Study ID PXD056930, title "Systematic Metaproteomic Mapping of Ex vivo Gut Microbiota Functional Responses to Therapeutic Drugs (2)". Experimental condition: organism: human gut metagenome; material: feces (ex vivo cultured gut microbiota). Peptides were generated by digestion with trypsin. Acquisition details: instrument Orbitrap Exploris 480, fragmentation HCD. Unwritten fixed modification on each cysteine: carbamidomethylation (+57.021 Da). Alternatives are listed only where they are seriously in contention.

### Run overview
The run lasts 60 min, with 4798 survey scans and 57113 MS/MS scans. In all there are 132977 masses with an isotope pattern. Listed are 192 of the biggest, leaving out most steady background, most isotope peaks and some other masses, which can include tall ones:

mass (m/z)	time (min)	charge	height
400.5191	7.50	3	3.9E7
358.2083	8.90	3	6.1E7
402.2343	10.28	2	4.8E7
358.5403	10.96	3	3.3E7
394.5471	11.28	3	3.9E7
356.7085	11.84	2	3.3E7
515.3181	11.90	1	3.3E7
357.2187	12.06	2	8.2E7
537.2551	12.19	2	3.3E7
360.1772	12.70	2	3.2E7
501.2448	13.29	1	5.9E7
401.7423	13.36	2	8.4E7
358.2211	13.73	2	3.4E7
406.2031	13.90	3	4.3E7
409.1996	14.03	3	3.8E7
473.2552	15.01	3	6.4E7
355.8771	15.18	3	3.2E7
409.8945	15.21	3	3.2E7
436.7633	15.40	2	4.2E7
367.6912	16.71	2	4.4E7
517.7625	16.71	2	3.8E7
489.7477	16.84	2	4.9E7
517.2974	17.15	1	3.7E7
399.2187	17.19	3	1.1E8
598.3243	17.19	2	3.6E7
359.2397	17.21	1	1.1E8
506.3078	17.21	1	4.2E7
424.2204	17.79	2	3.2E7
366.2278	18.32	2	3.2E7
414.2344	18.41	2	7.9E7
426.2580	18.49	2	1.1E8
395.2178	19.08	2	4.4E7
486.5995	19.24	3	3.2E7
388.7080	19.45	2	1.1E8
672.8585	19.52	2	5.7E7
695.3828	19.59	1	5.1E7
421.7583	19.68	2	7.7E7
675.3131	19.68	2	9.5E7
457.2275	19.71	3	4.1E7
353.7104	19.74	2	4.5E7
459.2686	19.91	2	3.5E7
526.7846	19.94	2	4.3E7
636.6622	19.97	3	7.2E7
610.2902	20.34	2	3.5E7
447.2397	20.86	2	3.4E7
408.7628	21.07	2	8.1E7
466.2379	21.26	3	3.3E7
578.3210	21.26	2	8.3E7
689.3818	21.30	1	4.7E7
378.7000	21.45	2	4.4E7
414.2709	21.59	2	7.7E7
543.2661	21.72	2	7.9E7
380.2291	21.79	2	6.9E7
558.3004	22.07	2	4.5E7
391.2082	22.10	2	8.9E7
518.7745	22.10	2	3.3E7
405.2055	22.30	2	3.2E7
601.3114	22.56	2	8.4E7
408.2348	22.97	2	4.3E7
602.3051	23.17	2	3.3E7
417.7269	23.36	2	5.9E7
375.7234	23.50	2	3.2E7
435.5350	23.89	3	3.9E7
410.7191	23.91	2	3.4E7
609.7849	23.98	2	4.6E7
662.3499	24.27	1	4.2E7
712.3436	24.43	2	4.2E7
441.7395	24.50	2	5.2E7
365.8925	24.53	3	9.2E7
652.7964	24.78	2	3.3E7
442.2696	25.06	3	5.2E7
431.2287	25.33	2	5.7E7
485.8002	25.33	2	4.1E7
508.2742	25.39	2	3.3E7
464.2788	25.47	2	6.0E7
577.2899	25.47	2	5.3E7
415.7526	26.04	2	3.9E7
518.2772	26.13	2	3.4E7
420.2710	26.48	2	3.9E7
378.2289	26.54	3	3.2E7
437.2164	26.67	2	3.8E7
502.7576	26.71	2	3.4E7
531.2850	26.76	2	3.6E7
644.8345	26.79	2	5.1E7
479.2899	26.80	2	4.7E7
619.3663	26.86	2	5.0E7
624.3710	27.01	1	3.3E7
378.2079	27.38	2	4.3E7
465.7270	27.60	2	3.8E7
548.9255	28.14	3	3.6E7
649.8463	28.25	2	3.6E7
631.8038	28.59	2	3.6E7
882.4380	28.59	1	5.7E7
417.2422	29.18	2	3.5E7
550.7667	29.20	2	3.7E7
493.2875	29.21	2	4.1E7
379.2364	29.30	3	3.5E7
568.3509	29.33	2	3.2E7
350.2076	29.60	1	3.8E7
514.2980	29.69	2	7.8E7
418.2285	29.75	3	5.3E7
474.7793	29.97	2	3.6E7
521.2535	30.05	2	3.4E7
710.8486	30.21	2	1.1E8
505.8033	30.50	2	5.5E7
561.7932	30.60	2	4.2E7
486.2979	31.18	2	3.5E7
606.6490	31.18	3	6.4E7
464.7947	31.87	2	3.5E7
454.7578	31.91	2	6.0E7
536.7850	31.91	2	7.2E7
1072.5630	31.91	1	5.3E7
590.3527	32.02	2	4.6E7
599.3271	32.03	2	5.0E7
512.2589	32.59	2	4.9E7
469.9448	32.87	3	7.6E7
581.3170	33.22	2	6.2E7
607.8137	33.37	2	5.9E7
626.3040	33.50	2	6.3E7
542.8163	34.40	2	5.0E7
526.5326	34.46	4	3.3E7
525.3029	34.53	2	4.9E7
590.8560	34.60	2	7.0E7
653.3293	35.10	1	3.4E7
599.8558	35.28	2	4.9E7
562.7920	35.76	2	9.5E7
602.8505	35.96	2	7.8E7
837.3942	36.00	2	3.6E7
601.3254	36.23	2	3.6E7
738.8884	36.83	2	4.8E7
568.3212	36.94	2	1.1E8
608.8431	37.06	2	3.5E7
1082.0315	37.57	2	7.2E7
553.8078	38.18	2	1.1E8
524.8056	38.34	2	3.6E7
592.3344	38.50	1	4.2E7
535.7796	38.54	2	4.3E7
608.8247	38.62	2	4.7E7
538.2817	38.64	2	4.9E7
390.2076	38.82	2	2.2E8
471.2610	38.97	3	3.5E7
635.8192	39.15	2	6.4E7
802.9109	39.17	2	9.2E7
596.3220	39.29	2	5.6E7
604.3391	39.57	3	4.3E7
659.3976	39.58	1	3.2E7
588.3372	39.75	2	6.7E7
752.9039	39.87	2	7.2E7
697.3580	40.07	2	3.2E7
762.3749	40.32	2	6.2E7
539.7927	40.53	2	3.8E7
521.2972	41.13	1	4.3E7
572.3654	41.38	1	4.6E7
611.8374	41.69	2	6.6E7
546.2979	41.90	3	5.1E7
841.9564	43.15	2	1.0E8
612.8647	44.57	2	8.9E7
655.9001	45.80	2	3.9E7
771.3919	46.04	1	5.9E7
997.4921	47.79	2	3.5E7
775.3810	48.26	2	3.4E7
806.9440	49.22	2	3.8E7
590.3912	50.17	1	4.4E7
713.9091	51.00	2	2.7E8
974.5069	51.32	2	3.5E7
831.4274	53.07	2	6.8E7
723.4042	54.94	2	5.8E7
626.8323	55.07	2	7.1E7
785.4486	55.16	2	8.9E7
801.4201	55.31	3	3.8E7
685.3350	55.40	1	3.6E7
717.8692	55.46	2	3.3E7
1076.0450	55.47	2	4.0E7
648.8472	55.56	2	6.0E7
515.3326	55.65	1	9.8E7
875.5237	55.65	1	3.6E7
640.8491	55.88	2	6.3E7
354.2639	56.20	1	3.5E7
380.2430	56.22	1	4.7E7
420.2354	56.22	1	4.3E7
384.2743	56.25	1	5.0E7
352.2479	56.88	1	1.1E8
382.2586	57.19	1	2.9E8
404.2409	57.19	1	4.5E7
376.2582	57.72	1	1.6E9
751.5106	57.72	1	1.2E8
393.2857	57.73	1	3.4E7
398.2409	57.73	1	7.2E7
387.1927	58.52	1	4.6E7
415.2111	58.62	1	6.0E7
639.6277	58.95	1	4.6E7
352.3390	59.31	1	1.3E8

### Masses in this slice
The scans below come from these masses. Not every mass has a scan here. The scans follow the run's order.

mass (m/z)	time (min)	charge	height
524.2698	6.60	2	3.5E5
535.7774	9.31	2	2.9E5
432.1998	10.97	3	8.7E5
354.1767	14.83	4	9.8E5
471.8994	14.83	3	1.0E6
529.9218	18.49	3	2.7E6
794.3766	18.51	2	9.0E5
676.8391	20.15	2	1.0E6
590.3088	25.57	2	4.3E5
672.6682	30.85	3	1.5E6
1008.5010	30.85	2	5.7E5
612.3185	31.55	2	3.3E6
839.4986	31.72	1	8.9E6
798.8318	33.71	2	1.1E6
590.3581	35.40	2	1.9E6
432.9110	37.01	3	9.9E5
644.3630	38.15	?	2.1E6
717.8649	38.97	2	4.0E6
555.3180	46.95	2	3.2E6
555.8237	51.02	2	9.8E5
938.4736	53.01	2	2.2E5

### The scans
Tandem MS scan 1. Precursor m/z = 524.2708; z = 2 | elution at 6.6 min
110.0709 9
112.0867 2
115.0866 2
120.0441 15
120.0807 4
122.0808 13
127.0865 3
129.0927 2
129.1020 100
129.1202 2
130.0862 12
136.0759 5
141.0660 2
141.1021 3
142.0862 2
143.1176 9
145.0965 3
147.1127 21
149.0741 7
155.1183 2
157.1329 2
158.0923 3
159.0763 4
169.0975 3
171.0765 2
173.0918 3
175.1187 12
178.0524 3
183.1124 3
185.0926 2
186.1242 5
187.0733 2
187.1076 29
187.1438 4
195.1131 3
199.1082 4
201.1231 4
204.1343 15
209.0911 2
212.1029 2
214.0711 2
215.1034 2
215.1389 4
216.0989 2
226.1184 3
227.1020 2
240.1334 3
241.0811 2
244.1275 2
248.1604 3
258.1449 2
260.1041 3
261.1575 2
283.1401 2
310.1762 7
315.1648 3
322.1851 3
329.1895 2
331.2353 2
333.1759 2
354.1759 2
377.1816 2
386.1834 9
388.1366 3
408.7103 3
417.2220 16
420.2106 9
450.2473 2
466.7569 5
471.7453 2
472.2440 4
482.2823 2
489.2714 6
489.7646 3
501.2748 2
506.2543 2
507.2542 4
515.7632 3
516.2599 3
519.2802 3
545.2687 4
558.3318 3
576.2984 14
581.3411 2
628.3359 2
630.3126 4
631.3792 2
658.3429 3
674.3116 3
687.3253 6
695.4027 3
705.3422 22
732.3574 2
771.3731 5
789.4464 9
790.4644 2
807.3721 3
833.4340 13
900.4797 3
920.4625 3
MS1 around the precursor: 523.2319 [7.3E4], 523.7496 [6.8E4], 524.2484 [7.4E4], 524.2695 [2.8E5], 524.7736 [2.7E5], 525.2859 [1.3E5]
Interpretation: DVKEGVSEGK
Chance of being right: 99%
Peak assignments: [(129.1020, "y1-H2O"), (130.0862, "y1-NH3"), (147.1127, "y1"), (186.1242, "y2-H2O"), (187.1076, "a2"), (204.1343, "y2"), (215.1034, "b2"), (226.1184, "int(GVS-H2O)"), (244.1275, "int(GVS)"), (315.1648, "y3-H2O"), (333.1759, "y3"), (408.7103, "y8-NH3^2+"), (417.2220, "y8^2+"), (420.2106, "y4"), (466.7569, "y9^2+"), (472.2440, "b4"), (501.2748, "y5-H2O"), (515.7632, "p-NH3^2+"), (516.2599, "p-NH3^2+ isotope"), (519.2802, "y5"), (576.2984, "y6"), (628.3359, "b6"), (687.3253, "y7-H2O"), (705.3422, "y7"), (833.4340, "y8")]

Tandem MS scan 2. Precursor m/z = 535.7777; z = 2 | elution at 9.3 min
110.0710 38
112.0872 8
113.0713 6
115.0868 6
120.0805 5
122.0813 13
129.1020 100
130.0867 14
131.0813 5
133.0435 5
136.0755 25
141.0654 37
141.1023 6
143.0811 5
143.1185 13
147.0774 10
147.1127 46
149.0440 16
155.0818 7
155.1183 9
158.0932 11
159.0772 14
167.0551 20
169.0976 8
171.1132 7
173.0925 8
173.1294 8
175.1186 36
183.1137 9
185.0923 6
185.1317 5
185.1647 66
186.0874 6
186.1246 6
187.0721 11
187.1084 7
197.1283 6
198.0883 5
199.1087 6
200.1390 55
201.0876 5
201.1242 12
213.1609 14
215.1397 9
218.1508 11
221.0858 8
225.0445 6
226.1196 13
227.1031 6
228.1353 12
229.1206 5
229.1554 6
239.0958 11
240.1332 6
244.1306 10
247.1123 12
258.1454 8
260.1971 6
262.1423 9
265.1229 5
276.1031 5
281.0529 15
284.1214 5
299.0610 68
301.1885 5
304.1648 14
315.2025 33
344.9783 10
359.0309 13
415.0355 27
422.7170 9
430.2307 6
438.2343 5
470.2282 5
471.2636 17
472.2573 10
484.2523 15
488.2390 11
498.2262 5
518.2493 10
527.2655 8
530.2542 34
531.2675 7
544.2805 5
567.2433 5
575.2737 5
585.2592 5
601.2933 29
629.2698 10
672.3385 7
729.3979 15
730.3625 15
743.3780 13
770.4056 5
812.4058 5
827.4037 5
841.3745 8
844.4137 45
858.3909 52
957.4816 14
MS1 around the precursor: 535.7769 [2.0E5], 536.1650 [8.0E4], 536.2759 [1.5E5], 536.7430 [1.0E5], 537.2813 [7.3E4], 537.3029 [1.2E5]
Interpretation: IVDAQNDPAK
Chance of being right: 99%
Peak assignments: [(129.1020, "y1-H2O"), (130.0867, "y1-NH3"), (147.1127, "y1"), (185.1647, "a2"), (200.1390, "y2-H2O"), (201.1242, "y2-NH3"), (213.1609, "b2"), (218.1508, "y2"), (315.2025, "y3"), (430.2307, "y4"), (470.2282, "y9-H2O^2+"), (527.2655, "p-NH3^2+"), (544.2805, "y5"), (672.3385, "y6"), (743.3780, "y7"), (841.3745, "y8-NH3"), (858.3909, "y8"), (957.4816, "y9")]

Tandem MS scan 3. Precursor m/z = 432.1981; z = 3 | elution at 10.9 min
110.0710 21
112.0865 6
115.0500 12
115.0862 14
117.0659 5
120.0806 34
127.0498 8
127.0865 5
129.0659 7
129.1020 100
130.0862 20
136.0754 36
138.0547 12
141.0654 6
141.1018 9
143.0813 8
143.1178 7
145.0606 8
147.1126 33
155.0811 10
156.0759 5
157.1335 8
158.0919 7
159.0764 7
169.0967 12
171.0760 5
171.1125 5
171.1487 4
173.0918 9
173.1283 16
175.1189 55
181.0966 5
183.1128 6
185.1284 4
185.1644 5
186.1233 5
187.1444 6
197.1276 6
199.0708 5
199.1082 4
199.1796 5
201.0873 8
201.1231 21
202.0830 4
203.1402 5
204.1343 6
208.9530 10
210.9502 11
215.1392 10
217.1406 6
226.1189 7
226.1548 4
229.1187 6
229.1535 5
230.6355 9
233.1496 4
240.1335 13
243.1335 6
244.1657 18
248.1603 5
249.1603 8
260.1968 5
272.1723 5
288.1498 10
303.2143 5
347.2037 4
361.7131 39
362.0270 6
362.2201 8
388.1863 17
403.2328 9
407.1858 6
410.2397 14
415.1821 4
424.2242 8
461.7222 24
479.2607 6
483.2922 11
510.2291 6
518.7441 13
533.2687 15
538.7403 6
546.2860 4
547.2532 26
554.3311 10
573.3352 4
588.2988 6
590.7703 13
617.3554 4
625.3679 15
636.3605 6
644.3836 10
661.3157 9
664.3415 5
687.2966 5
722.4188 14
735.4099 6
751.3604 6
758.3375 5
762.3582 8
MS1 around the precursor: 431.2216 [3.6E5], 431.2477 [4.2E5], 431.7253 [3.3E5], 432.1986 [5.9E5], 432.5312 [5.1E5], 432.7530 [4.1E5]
Interpretation: GGSGNFAEDRER
Chance of being right: 99%
Peak assignments: [(112.0865, "imm R-NH3"), (115.0500, "b2"), (120.0806, "imm F"), (158.0919, "y1-NH3"), (175.1189, "y1"), (202.0830, "b3"), (230.6355, "y3^2+"), (288.1498, "y4^2+"), (388.1863, "y6^2+"), (461.7222, "y7^2+"), (510.2291, "y8-NH3^2+"), (518.7441, "y8^2+"), (538.7403, "y9-NH3^2+"), (547.2532, "y9^2+"), (590.7703, "y10^2+"), (687.2966, "y5-NH3"), (758.3375, "y6-NH3")]

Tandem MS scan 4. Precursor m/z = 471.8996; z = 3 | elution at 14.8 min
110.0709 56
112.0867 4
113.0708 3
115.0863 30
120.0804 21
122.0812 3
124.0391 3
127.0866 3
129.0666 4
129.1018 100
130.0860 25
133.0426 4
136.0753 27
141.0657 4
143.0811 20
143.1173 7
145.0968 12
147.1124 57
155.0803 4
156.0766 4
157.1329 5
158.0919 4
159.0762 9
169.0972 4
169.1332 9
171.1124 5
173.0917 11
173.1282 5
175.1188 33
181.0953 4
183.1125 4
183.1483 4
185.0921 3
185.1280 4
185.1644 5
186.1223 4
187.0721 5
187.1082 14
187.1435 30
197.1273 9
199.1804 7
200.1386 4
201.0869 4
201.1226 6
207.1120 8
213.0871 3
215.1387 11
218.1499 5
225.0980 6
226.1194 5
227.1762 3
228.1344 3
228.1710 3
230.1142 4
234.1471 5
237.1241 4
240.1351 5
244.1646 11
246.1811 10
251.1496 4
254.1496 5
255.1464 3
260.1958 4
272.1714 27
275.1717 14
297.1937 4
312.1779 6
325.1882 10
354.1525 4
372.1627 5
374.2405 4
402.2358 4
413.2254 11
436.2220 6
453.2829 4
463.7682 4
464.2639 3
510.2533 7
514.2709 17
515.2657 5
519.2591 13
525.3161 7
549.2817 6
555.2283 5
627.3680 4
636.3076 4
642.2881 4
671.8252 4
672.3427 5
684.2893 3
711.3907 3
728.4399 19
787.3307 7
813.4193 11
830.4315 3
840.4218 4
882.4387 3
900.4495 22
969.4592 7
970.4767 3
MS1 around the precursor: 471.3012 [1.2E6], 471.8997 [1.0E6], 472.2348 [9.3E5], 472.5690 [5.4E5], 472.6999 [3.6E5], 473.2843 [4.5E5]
Interpretation: AASFHSGEITTHR
Chance of being right: 99%
Peak assignments: [(110.0709, "imm H"), (112.0867, "imm R-NH3"), (115.0863, "a2"), (120.0804, "imm F"), (143.0811, "b2"), (158.0919, "y1-NH3"), (175.1188, "y1"), (230.1142, "b3"), (312.1779, "y2"), (354.1525, "int(SFH-H2O)"), (372.1627, "int(SFH)"), (413.2254, "y3"), (510.2533, "y9-H2O^2+"), (514.2709, "y4"), (519.2591, "y9^2+"), (636.3076, "y11^2+"), (671.8252, "y12^2+"), (787.3307, "b8"), (813.4193, "y7"), (882.4387, "y8-H2O"), (900.4495, "y8")]

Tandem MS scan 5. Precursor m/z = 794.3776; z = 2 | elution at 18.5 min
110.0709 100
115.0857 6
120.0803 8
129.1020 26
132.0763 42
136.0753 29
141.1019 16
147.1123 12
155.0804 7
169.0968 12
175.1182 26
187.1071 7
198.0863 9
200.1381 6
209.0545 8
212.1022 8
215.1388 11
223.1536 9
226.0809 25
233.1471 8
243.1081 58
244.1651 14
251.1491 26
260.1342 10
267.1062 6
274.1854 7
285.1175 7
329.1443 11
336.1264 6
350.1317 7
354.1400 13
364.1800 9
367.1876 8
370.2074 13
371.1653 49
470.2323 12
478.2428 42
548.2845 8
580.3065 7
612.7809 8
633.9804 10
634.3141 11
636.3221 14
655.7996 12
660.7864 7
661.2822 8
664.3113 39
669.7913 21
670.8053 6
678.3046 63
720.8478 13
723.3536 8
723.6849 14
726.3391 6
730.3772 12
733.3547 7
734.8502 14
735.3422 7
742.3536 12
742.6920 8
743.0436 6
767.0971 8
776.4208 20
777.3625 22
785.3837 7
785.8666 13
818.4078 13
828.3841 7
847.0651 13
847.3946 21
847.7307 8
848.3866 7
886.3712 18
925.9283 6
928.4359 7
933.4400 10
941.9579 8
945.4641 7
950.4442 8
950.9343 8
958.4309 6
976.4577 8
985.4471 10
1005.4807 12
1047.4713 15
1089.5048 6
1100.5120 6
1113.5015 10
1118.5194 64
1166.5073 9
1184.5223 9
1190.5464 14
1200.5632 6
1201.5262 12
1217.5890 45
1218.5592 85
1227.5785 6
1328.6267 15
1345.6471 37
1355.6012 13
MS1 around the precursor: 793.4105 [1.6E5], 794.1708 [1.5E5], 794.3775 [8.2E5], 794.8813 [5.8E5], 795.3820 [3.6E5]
Interpretation: NQQVANDRYEHLT
Chance of being right: 99%
Peak assignments: [(110.0709, "imm H"), (136.0753, "imm Y"), (215.1388, "y2-H2O"), (223.1536, "int(HL-CO)"), (226.0809, "b2-NH3"), (233.1471, "y2"), (243.1081, "b2"), (251.1491, "int(HL)"), (267.1062, "int(EH)"), (354.1400, "b3-NH3"), (370.2074, "y3"), (371.1653, "b3"), (470.2323, "b4"), (664.3113, "y11-H2O^2+"), (669.7913, "b11-NH3^2+"), (678.3046, "b11^2+"), (726.3391, "b12-NH3^2+"), (734.8502, "b12^2+"), (785.3837, "p-H2O^2+"), (785.8666, "p-NH3^2+"), (818.4078, "y6"), (933.4400, "y7"), (1047.4713, "y8"), (1089.5048, "b9"), (1100.5120, "y9-H2O"), (1118.5194, "y9"), (1190.5464, "a10"), (1201.5262, "b10-NH3"), (1217.5890, "y10"), (1218.5592, "b10"), (1328.6267, "y11-NH3"), (1345.6471, "y11"), (1355.6012, "b11")]

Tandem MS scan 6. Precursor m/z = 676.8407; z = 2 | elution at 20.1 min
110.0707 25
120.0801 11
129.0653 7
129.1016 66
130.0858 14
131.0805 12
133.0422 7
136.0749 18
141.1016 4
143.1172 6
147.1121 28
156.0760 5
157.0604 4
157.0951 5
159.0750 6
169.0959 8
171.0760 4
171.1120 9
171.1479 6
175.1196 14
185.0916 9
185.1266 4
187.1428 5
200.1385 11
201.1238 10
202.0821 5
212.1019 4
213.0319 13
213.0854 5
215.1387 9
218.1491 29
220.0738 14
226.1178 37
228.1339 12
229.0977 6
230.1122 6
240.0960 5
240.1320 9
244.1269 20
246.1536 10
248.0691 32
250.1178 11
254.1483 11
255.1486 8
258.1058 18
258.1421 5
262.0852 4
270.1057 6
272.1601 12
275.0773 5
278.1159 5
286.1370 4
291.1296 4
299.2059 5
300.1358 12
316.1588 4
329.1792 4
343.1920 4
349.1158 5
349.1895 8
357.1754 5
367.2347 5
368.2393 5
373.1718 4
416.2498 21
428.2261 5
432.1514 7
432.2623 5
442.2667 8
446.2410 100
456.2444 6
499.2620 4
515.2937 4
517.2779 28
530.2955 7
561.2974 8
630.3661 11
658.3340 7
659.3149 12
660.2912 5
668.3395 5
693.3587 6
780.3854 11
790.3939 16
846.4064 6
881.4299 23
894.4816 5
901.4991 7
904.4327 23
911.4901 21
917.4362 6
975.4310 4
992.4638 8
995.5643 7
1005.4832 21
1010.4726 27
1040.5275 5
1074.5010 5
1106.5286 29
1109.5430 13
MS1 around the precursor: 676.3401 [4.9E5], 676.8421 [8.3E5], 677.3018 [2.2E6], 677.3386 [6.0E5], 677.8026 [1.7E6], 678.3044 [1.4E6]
Interpretation: GSVVETSYNPTAK
Chance of being right: 99%
Peak assignments: [(129.1016, "y1-H2O"), (130.0858, "y1-NH3"), (136.0749, "imm Y"), (147.1121, "y1"), (200.1385, "y2-H2O"), (201.1238, "y2-NH3"), (218.1491, "y2"), (226.1178, "b3-H2O"), (244.1269, "b3"), (343.1920, "b4"), (416.2498, "y4"), (530.2955, "y5"), (693.3587, "y6"), (780.3854, "y7"), (881.4299, "y8"), (992.4638, "y9-H2O"), (1010.4726, "y9"), (1109.5430, "y10")]

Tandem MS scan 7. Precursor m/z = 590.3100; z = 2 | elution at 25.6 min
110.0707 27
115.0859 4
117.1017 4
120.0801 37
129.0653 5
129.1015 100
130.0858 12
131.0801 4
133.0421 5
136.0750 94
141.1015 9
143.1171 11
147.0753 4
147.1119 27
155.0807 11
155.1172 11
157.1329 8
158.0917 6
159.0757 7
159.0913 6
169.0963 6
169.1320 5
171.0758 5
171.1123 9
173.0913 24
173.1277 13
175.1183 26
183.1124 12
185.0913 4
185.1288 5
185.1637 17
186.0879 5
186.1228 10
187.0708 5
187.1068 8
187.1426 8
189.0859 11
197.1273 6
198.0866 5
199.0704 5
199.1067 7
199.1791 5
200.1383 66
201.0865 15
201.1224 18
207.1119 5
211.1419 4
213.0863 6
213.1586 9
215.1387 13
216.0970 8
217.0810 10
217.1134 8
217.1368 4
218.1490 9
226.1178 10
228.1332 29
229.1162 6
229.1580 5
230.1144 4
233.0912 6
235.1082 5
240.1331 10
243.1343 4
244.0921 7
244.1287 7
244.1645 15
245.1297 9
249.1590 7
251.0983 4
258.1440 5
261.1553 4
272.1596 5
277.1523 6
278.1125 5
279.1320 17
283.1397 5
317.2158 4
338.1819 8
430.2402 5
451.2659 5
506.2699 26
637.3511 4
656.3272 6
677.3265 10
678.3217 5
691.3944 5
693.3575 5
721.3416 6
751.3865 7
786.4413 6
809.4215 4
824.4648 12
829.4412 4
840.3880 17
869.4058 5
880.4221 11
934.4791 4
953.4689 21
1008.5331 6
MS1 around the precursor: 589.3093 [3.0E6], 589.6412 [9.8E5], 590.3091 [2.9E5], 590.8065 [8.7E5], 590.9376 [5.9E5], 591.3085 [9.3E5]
Interpretation: none found

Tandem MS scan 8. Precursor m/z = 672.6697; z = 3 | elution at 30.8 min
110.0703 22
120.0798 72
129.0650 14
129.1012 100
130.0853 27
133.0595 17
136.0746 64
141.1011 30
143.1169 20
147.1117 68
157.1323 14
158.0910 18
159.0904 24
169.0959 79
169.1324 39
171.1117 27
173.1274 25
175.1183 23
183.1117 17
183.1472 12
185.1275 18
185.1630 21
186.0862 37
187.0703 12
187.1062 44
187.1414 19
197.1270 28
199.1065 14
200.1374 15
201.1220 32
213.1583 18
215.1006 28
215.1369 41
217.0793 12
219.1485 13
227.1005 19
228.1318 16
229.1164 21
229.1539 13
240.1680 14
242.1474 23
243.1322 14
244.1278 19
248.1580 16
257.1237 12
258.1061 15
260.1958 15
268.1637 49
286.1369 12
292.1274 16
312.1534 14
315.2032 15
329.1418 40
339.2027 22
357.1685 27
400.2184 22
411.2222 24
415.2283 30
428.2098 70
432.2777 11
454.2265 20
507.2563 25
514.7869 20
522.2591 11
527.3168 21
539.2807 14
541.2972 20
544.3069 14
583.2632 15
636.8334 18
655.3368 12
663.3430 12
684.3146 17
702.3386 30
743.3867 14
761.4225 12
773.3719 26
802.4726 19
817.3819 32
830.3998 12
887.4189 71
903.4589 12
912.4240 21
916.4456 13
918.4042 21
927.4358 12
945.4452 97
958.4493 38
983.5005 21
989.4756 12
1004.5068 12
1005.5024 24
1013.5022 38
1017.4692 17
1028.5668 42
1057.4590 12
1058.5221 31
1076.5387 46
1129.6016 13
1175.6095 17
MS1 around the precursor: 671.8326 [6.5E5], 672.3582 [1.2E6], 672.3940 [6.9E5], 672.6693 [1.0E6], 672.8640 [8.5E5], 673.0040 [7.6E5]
Interpretation: KDIGLTDSDLAGQYQYTK
Chance of being right: 99%
Peak assignments: [(129.1012, "y1-H2O"), (130.0853, "y1-NH3"), (136.0746, "imm Y"), (147.1117, "y1"), (199.1065, "b4-NH3^2+"), (227.1005, "b2-NH3"), (242.1474, "int(LAG)"), (244.1278, "b2"), (248.1580, "y2"), (257.1237, "int(AGQ)"), (286.1369, "int(DIG)"), (339.2027, "b3-H2O"), (411.2222, "y3"), (522.2591, "y4-NH3"), (527.3168, "b5"), (539.2807, "y4"), (702.3386, "y5"), (743.3867, "b7"), (830.3998, "y6"), (887.4189, "y7"), (927.4358, "b9-H2O"), (945.4452, "b9"), (958.4493, "y8"), (1058.5221, "b10")]

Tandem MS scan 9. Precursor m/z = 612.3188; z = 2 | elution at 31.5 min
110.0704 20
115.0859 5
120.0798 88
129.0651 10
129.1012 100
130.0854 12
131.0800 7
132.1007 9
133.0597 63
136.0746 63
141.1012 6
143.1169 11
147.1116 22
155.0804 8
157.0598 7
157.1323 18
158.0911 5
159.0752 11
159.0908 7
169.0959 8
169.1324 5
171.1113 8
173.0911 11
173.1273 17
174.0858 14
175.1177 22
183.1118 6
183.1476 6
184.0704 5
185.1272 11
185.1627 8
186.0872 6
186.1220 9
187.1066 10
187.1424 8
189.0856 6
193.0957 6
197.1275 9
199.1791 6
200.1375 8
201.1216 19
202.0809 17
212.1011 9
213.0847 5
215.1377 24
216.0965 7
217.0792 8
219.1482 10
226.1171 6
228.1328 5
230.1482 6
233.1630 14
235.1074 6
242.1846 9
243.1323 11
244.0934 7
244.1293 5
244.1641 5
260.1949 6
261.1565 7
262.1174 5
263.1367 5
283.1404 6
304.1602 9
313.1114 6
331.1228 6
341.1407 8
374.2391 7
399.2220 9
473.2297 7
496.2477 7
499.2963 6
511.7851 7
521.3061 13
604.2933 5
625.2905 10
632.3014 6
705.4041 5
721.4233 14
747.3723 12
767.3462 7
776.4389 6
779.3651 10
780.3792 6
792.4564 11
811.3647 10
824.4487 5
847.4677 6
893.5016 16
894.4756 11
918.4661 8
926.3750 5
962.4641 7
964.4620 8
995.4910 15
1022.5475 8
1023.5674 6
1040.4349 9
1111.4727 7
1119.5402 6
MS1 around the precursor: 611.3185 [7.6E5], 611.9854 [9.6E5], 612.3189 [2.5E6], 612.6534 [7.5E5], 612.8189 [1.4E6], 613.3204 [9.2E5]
Interpretation: NSETATVFNLK
Chance of being right: 99%
Peak assignments: [(120.0798, "imm F"), (129.1012, "y1-H2O"), (130.0854, "y1-NH3"), (147.1116, "y1"), (174.0858, "a2"), (184.0704, "b2-H2O"), (202.0809, "b2"), (242.1846, "y2-H2O"), (260.1949, "y2"), (313.1114, "b3-H2O"), (331.1228, "b3"), (374.2391, "y3"), (521.3061, "y4"), (721.4233, "y6"), (792.4564, "y7"), (893.5016, "y8"), (1022.5475, "y9")]

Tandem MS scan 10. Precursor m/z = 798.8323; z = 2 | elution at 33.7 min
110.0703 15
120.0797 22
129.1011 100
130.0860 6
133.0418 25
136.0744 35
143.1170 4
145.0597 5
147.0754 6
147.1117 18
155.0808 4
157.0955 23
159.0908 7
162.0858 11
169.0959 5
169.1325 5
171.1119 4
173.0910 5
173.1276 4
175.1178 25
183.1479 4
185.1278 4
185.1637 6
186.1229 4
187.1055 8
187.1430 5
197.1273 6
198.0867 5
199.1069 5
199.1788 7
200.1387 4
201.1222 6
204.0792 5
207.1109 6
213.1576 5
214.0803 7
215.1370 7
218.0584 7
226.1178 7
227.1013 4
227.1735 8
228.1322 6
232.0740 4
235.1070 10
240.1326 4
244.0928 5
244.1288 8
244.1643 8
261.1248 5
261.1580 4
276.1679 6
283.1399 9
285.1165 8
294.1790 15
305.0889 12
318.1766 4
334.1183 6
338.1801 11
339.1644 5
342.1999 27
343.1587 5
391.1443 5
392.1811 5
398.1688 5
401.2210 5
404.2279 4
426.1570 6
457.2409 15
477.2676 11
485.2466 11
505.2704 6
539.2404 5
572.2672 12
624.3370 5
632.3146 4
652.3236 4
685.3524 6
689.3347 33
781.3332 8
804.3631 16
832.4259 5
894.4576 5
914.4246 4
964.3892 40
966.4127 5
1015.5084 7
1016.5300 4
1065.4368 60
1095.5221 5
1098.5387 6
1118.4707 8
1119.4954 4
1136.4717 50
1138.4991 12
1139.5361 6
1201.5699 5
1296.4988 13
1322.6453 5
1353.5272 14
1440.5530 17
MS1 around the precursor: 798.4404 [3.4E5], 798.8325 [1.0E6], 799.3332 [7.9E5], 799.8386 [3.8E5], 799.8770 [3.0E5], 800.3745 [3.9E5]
Interpretation: GVSGCATCDGFFYR
Chance of being right: 99%
Peak assignments: [(120.0797, "imm F"), (129.1011, "a2"), (133.0418, "imm C(cam)"), (136.0744, "imm Y"), (145.0597, "int(SG)"), (155.0808, "int(AT-H2O)"), (157.0955, "b2"), (169.0959, "int(VS-H2O)"), (173.0910, "int(AT)"), (175.1178, "y1"), (187.1055, "int(VS)"), (204.0792, "int(CA-CO)"), (218.0584, "int(GC)"), (226.1178, "b3-H2O"), (232.0740, "int(CA)"), (244.1288, "b3"), (283.1399, "b4-H2O"), (305.0889, "int(SGC)"), (338.1801, "y2"), (485.2466, "y3"), (632.3146, "y4"), (689.3347, "y5"), (804.3631, "y6"), (964.3892, "y7"), (1065.4368, "y8"), (1118.4707, "y9-H2O"), (1136.4717, "y9"), (1296.4988, "y10"), (1353.5272, "y11"), (1440.5530, "y12")]

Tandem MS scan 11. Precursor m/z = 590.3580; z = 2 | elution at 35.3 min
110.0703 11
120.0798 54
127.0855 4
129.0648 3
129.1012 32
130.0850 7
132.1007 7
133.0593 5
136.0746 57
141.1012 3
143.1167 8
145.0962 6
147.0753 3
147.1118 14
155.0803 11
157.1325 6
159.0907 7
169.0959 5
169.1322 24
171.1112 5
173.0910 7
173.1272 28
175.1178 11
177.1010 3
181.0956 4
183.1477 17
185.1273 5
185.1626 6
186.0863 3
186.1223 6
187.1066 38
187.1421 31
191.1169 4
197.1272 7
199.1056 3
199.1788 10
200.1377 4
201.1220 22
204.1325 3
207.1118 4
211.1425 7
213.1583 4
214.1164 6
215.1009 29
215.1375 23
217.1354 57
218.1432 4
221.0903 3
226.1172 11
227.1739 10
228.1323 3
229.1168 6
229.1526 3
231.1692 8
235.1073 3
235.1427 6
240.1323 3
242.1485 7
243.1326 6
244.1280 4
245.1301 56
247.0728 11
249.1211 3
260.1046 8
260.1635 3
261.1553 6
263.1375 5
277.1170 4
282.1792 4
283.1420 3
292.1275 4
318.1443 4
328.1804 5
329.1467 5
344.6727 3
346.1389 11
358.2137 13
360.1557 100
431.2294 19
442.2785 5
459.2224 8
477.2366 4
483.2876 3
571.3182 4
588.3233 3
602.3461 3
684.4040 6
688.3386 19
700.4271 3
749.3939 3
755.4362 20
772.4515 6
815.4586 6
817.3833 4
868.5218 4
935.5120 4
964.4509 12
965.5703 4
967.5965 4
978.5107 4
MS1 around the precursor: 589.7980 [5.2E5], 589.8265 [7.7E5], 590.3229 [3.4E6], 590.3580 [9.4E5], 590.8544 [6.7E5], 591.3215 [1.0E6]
Interpretation: ITPIAIEPGLR
Chance of being right: 90%
Peak assignments: [(175.1178, "y1"), (187.1421, "a2"), (197.1272, "b2-H2O"), (215.1375, "b2"), (442.2785, "y4"), (483.2876, "y9^2+"), (571.3182, "y5"), (684.4040, "y6"), (755.4362, "y7"), (868.5218, "y8"), (965.5703, "y9")]

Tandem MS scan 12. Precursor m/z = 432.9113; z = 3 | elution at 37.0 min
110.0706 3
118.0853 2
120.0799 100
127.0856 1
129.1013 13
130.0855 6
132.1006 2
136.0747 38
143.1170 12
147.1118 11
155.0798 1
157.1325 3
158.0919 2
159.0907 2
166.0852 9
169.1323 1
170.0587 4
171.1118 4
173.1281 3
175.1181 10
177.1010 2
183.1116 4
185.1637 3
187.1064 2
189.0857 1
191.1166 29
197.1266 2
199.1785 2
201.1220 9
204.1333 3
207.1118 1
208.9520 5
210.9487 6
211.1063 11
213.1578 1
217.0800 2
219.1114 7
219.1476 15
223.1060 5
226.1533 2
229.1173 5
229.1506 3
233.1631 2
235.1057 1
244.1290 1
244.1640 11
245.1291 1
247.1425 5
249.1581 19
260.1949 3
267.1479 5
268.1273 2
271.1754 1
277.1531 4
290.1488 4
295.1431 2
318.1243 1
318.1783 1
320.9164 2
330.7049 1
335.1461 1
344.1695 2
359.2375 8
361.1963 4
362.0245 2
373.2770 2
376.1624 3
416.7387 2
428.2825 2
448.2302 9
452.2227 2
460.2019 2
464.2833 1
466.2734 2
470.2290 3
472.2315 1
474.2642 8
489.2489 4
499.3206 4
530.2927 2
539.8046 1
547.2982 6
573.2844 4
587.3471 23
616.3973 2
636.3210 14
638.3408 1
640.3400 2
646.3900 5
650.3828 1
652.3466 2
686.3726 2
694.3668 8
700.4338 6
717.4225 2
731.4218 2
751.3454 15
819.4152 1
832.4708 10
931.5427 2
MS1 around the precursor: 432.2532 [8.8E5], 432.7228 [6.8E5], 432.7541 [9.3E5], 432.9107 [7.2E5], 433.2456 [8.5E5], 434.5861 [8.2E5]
Interpretation: AFFVTDKDLIK
Chance of being right: 99%
Peak assignments: [(120.0799, "imm F"), (129.1013, "y1-H2O"), (130.0855, "y1-NH3"), (147.1118, "y1"), (191.1166, "a2"), (219.1114, "b2"), (260.1949, "y2"), (373.2770, "y3"), (416.7387, "y7^2+"), (460.2019, "int(TDKD)"), (466.2734, "y8^2+"), (539.8046, "y9^2+"), (616.3973, "y5"), (731.4218, "y6"), (832.4708, "y7"), (931.5427, "y8")]

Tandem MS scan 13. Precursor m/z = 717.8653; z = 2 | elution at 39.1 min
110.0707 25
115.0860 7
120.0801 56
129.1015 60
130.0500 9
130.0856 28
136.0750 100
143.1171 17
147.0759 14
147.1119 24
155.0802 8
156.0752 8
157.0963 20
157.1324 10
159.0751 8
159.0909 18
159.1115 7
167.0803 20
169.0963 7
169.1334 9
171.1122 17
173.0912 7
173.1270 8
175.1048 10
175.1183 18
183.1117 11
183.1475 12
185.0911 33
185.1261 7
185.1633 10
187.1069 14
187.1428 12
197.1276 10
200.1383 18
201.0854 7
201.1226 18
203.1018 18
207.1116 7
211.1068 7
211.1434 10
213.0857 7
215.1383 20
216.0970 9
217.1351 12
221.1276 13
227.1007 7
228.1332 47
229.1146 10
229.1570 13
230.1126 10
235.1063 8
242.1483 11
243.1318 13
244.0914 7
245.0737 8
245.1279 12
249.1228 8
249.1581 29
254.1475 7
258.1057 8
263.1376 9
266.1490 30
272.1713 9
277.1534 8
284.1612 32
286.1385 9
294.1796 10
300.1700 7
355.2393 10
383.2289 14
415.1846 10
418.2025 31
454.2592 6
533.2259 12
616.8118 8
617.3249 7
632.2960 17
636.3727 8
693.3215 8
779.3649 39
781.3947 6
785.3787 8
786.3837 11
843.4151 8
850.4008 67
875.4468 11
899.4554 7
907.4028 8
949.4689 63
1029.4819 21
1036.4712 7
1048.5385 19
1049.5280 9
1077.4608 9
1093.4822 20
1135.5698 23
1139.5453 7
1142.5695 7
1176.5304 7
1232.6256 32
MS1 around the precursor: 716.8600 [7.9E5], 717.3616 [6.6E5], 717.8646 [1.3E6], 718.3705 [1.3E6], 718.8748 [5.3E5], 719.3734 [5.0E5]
Interpretation: TTPSVVAFVDGGER
Chance of being right: 99%
Peak assignments: [(120.0801, "imm F"), (175.1048, "a2"), (175.1183, "y1"), (185.0911, "b2-H2O"), (203.1018, "b2"), (244.0914, "int(GGE)"), (266.1490, "int(PSV-H2O)"), (284.1612, "int(PSV)"), (286.1385, "int(TPS)"), (383.2289, "int(PSVV)"), (418.2025, "y4"), (533.2259, "y5"), (616.8118, "y12^2+"), (632.2960, "y6"), (779.3649, "y7"), (850.4008, "y8"), (949.4689, "y9"), (1048.5385, "y10"), (1135.5698, "y11"), (1232.6256, "y12")]

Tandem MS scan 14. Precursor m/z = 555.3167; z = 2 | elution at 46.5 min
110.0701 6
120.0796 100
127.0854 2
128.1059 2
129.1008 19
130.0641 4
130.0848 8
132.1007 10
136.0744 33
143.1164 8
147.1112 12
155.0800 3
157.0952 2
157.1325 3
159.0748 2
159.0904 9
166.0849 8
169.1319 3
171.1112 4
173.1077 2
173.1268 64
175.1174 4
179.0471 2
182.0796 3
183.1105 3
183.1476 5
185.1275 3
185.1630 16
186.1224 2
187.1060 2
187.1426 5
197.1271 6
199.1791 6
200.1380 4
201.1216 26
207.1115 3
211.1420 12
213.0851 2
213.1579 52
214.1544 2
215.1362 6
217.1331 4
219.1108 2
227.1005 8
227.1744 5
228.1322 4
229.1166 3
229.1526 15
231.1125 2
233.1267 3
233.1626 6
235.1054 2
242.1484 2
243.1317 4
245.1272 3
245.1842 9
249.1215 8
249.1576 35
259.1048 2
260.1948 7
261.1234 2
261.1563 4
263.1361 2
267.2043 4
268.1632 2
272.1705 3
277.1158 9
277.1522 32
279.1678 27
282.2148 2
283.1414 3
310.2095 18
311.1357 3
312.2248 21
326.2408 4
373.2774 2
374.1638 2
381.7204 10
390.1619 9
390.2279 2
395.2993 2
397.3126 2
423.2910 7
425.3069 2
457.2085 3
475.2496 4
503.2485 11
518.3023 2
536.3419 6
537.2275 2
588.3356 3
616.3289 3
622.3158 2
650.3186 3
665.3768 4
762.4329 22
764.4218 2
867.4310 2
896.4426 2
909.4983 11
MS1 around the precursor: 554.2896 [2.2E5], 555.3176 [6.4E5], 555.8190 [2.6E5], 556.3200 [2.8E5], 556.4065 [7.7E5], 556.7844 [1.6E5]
Interpretation: SIFPEYLIK
Chance of being right: 99%
Peak assignments: [(120.0796, "imm F"), (129.1008, "y1-H2O"), (130.0848, "y1-NH3"), (136.0744, "imm Y"), (147.1112, "y1"), (173.1268, "a2"), (183.1105, "b2-H2O"), (201.1216, "b2"), (260.1948, "y2"), (373.2774, "y3"), (381.7204, "y6^2+"), (390.1619, "int(PEY)"), (503.2485, "int(PEYL)"), (536.3419, "y4"), (537.2275, "int(FPEY)"), (616.3289, "int(PEYLI)"), (665.3768, "y5"), (762.4329, "y6"), (909.4983, "y7")]

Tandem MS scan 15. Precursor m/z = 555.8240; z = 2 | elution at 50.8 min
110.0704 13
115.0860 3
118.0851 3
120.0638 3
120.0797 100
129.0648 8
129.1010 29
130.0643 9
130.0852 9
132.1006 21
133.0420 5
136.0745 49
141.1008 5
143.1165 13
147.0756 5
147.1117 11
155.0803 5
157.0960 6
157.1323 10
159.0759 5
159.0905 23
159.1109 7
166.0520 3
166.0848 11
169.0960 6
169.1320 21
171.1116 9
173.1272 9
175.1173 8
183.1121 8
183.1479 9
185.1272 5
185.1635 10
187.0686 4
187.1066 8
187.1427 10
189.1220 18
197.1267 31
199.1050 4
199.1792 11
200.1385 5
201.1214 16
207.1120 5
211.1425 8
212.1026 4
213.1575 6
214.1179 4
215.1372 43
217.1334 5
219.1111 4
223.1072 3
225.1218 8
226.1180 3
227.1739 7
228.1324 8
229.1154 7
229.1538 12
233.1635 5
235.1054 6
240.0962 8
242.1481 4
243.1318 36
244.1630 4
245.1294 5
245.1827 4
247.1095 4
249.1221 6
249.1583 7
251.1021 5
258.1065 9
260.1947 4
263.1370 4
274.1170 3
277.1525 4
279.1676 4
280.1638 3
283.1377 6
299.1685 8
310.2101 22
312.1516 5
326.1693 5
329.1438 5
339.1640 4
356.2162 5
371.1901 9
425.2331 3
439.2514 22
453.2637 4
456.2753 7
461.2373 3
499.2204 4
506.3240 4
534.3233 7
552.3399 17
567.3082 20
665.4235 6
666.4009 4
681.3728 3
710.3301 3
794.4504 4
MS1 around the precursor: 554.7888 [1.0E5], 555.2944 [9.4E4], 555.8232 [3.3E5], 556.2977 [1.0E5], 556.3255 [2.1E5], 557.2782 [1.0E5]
Interpretation: unidentified

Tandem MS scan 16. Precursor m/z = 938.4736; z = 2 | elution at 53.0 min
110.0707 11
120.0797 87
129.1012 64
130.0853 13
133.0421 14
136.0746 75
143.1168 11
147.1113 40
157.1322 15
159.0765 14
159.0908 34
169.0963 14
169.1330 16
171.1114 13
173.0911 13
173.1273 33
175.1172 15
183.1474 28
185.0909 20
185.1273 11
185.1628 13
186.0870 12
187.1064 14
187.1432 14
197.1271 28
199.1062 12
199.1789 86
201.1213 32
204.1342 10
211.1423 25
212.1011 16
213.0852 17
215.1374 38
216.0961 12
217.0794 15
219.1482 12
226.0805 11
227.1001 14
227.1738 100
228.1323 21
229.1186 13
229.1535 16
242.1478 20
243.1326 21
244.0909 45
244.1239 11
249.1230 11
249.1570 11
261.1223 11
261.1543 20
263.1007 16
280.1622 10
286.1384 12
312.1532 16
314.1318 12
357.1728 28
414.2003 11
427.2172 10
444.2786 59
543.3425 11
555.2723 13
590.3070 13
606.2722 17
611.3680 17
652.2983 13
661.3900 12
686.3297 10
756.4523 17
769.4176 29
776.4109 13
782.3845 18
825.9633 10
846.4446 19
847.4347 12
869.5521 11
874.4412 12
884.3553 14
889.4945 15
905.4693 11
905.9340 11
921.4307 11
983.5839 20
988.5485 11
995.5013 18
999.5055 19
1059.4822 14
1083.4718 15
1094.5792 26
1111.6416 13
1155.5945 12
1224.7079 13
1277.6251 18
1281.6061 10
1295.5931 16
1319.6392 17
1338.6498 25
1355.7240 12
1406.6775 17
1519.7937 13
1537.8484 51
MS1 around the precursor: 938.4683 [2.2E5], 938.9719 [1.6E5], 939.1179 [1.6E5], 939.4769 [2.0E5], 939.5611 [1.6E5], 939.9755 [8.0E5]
Interpretation: ENLLECEVLDSSILGGK
Chance of being right: 90%
Peak assignments: [(129.1012, "y1-H2O"), (130.0853, "y1-NH3"), (133.0421, "imm C(cam)"), (147.1113, "y1"), (187.1064, "y2-NH3"), (204.1342, "y2"), (216.0961, "a2"), (226.0805, "b2-H2O"), (244.0909, "b2"), (244.1239, "y3-NH3"), (261.1543, "y3"), (357.1728, "b3"), (661.3900, "y7"), (776.4109, "y8"), (889.4945, "y9"), (988.5485, "y10"), (1277.6251, "y12"), (1406.6775, "y13"), (1519.7937, "y14")]
Probably mixed in: IIIPSELQNLGGVVPSIK/2 at m/z 939.06, with b2 227.1738, y4 444.2786, y8 756.4523, y10 983.5839, y11 1111.6416, y15 1537.8484

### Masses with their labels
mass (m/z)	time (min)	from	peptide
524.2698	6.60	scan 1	DVKEGVSEGK
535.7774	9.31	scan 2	IVDAQNDPAK
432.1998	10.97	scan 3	GGSGNFAEDRER
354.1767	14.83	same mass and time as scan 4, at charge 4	AASFHSGEITTHR
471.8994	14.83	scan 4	AASFHSGEITTHR
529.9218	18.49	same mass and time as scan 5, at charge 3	NQQVANDRYEHLT
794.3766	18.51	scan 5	NQQVANDRYEHLT
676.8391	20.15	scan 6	GSVVETSYNPTAK
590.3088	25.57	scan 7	no label
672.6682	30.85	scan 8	KDIGLTDSDLAGQYQYTK
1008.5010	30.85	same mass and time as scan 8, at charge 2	KDIGLTDSDLAGQYQYTK
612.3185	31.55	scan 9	NSETATVFNLK
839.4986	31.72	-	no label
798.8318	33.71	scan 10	GVSGCATCDGFFYR
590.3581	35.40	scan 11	ITPIAIEPGLR
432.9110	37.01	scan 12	AFFVTDKDLIK
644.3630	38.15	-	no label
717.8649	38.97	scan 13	TTPSVVAFVDGGER
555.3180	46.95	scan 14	SIFPEYLIK
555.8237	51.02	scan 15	no label
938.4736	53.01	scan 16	ENLLECEVLDSSILGGK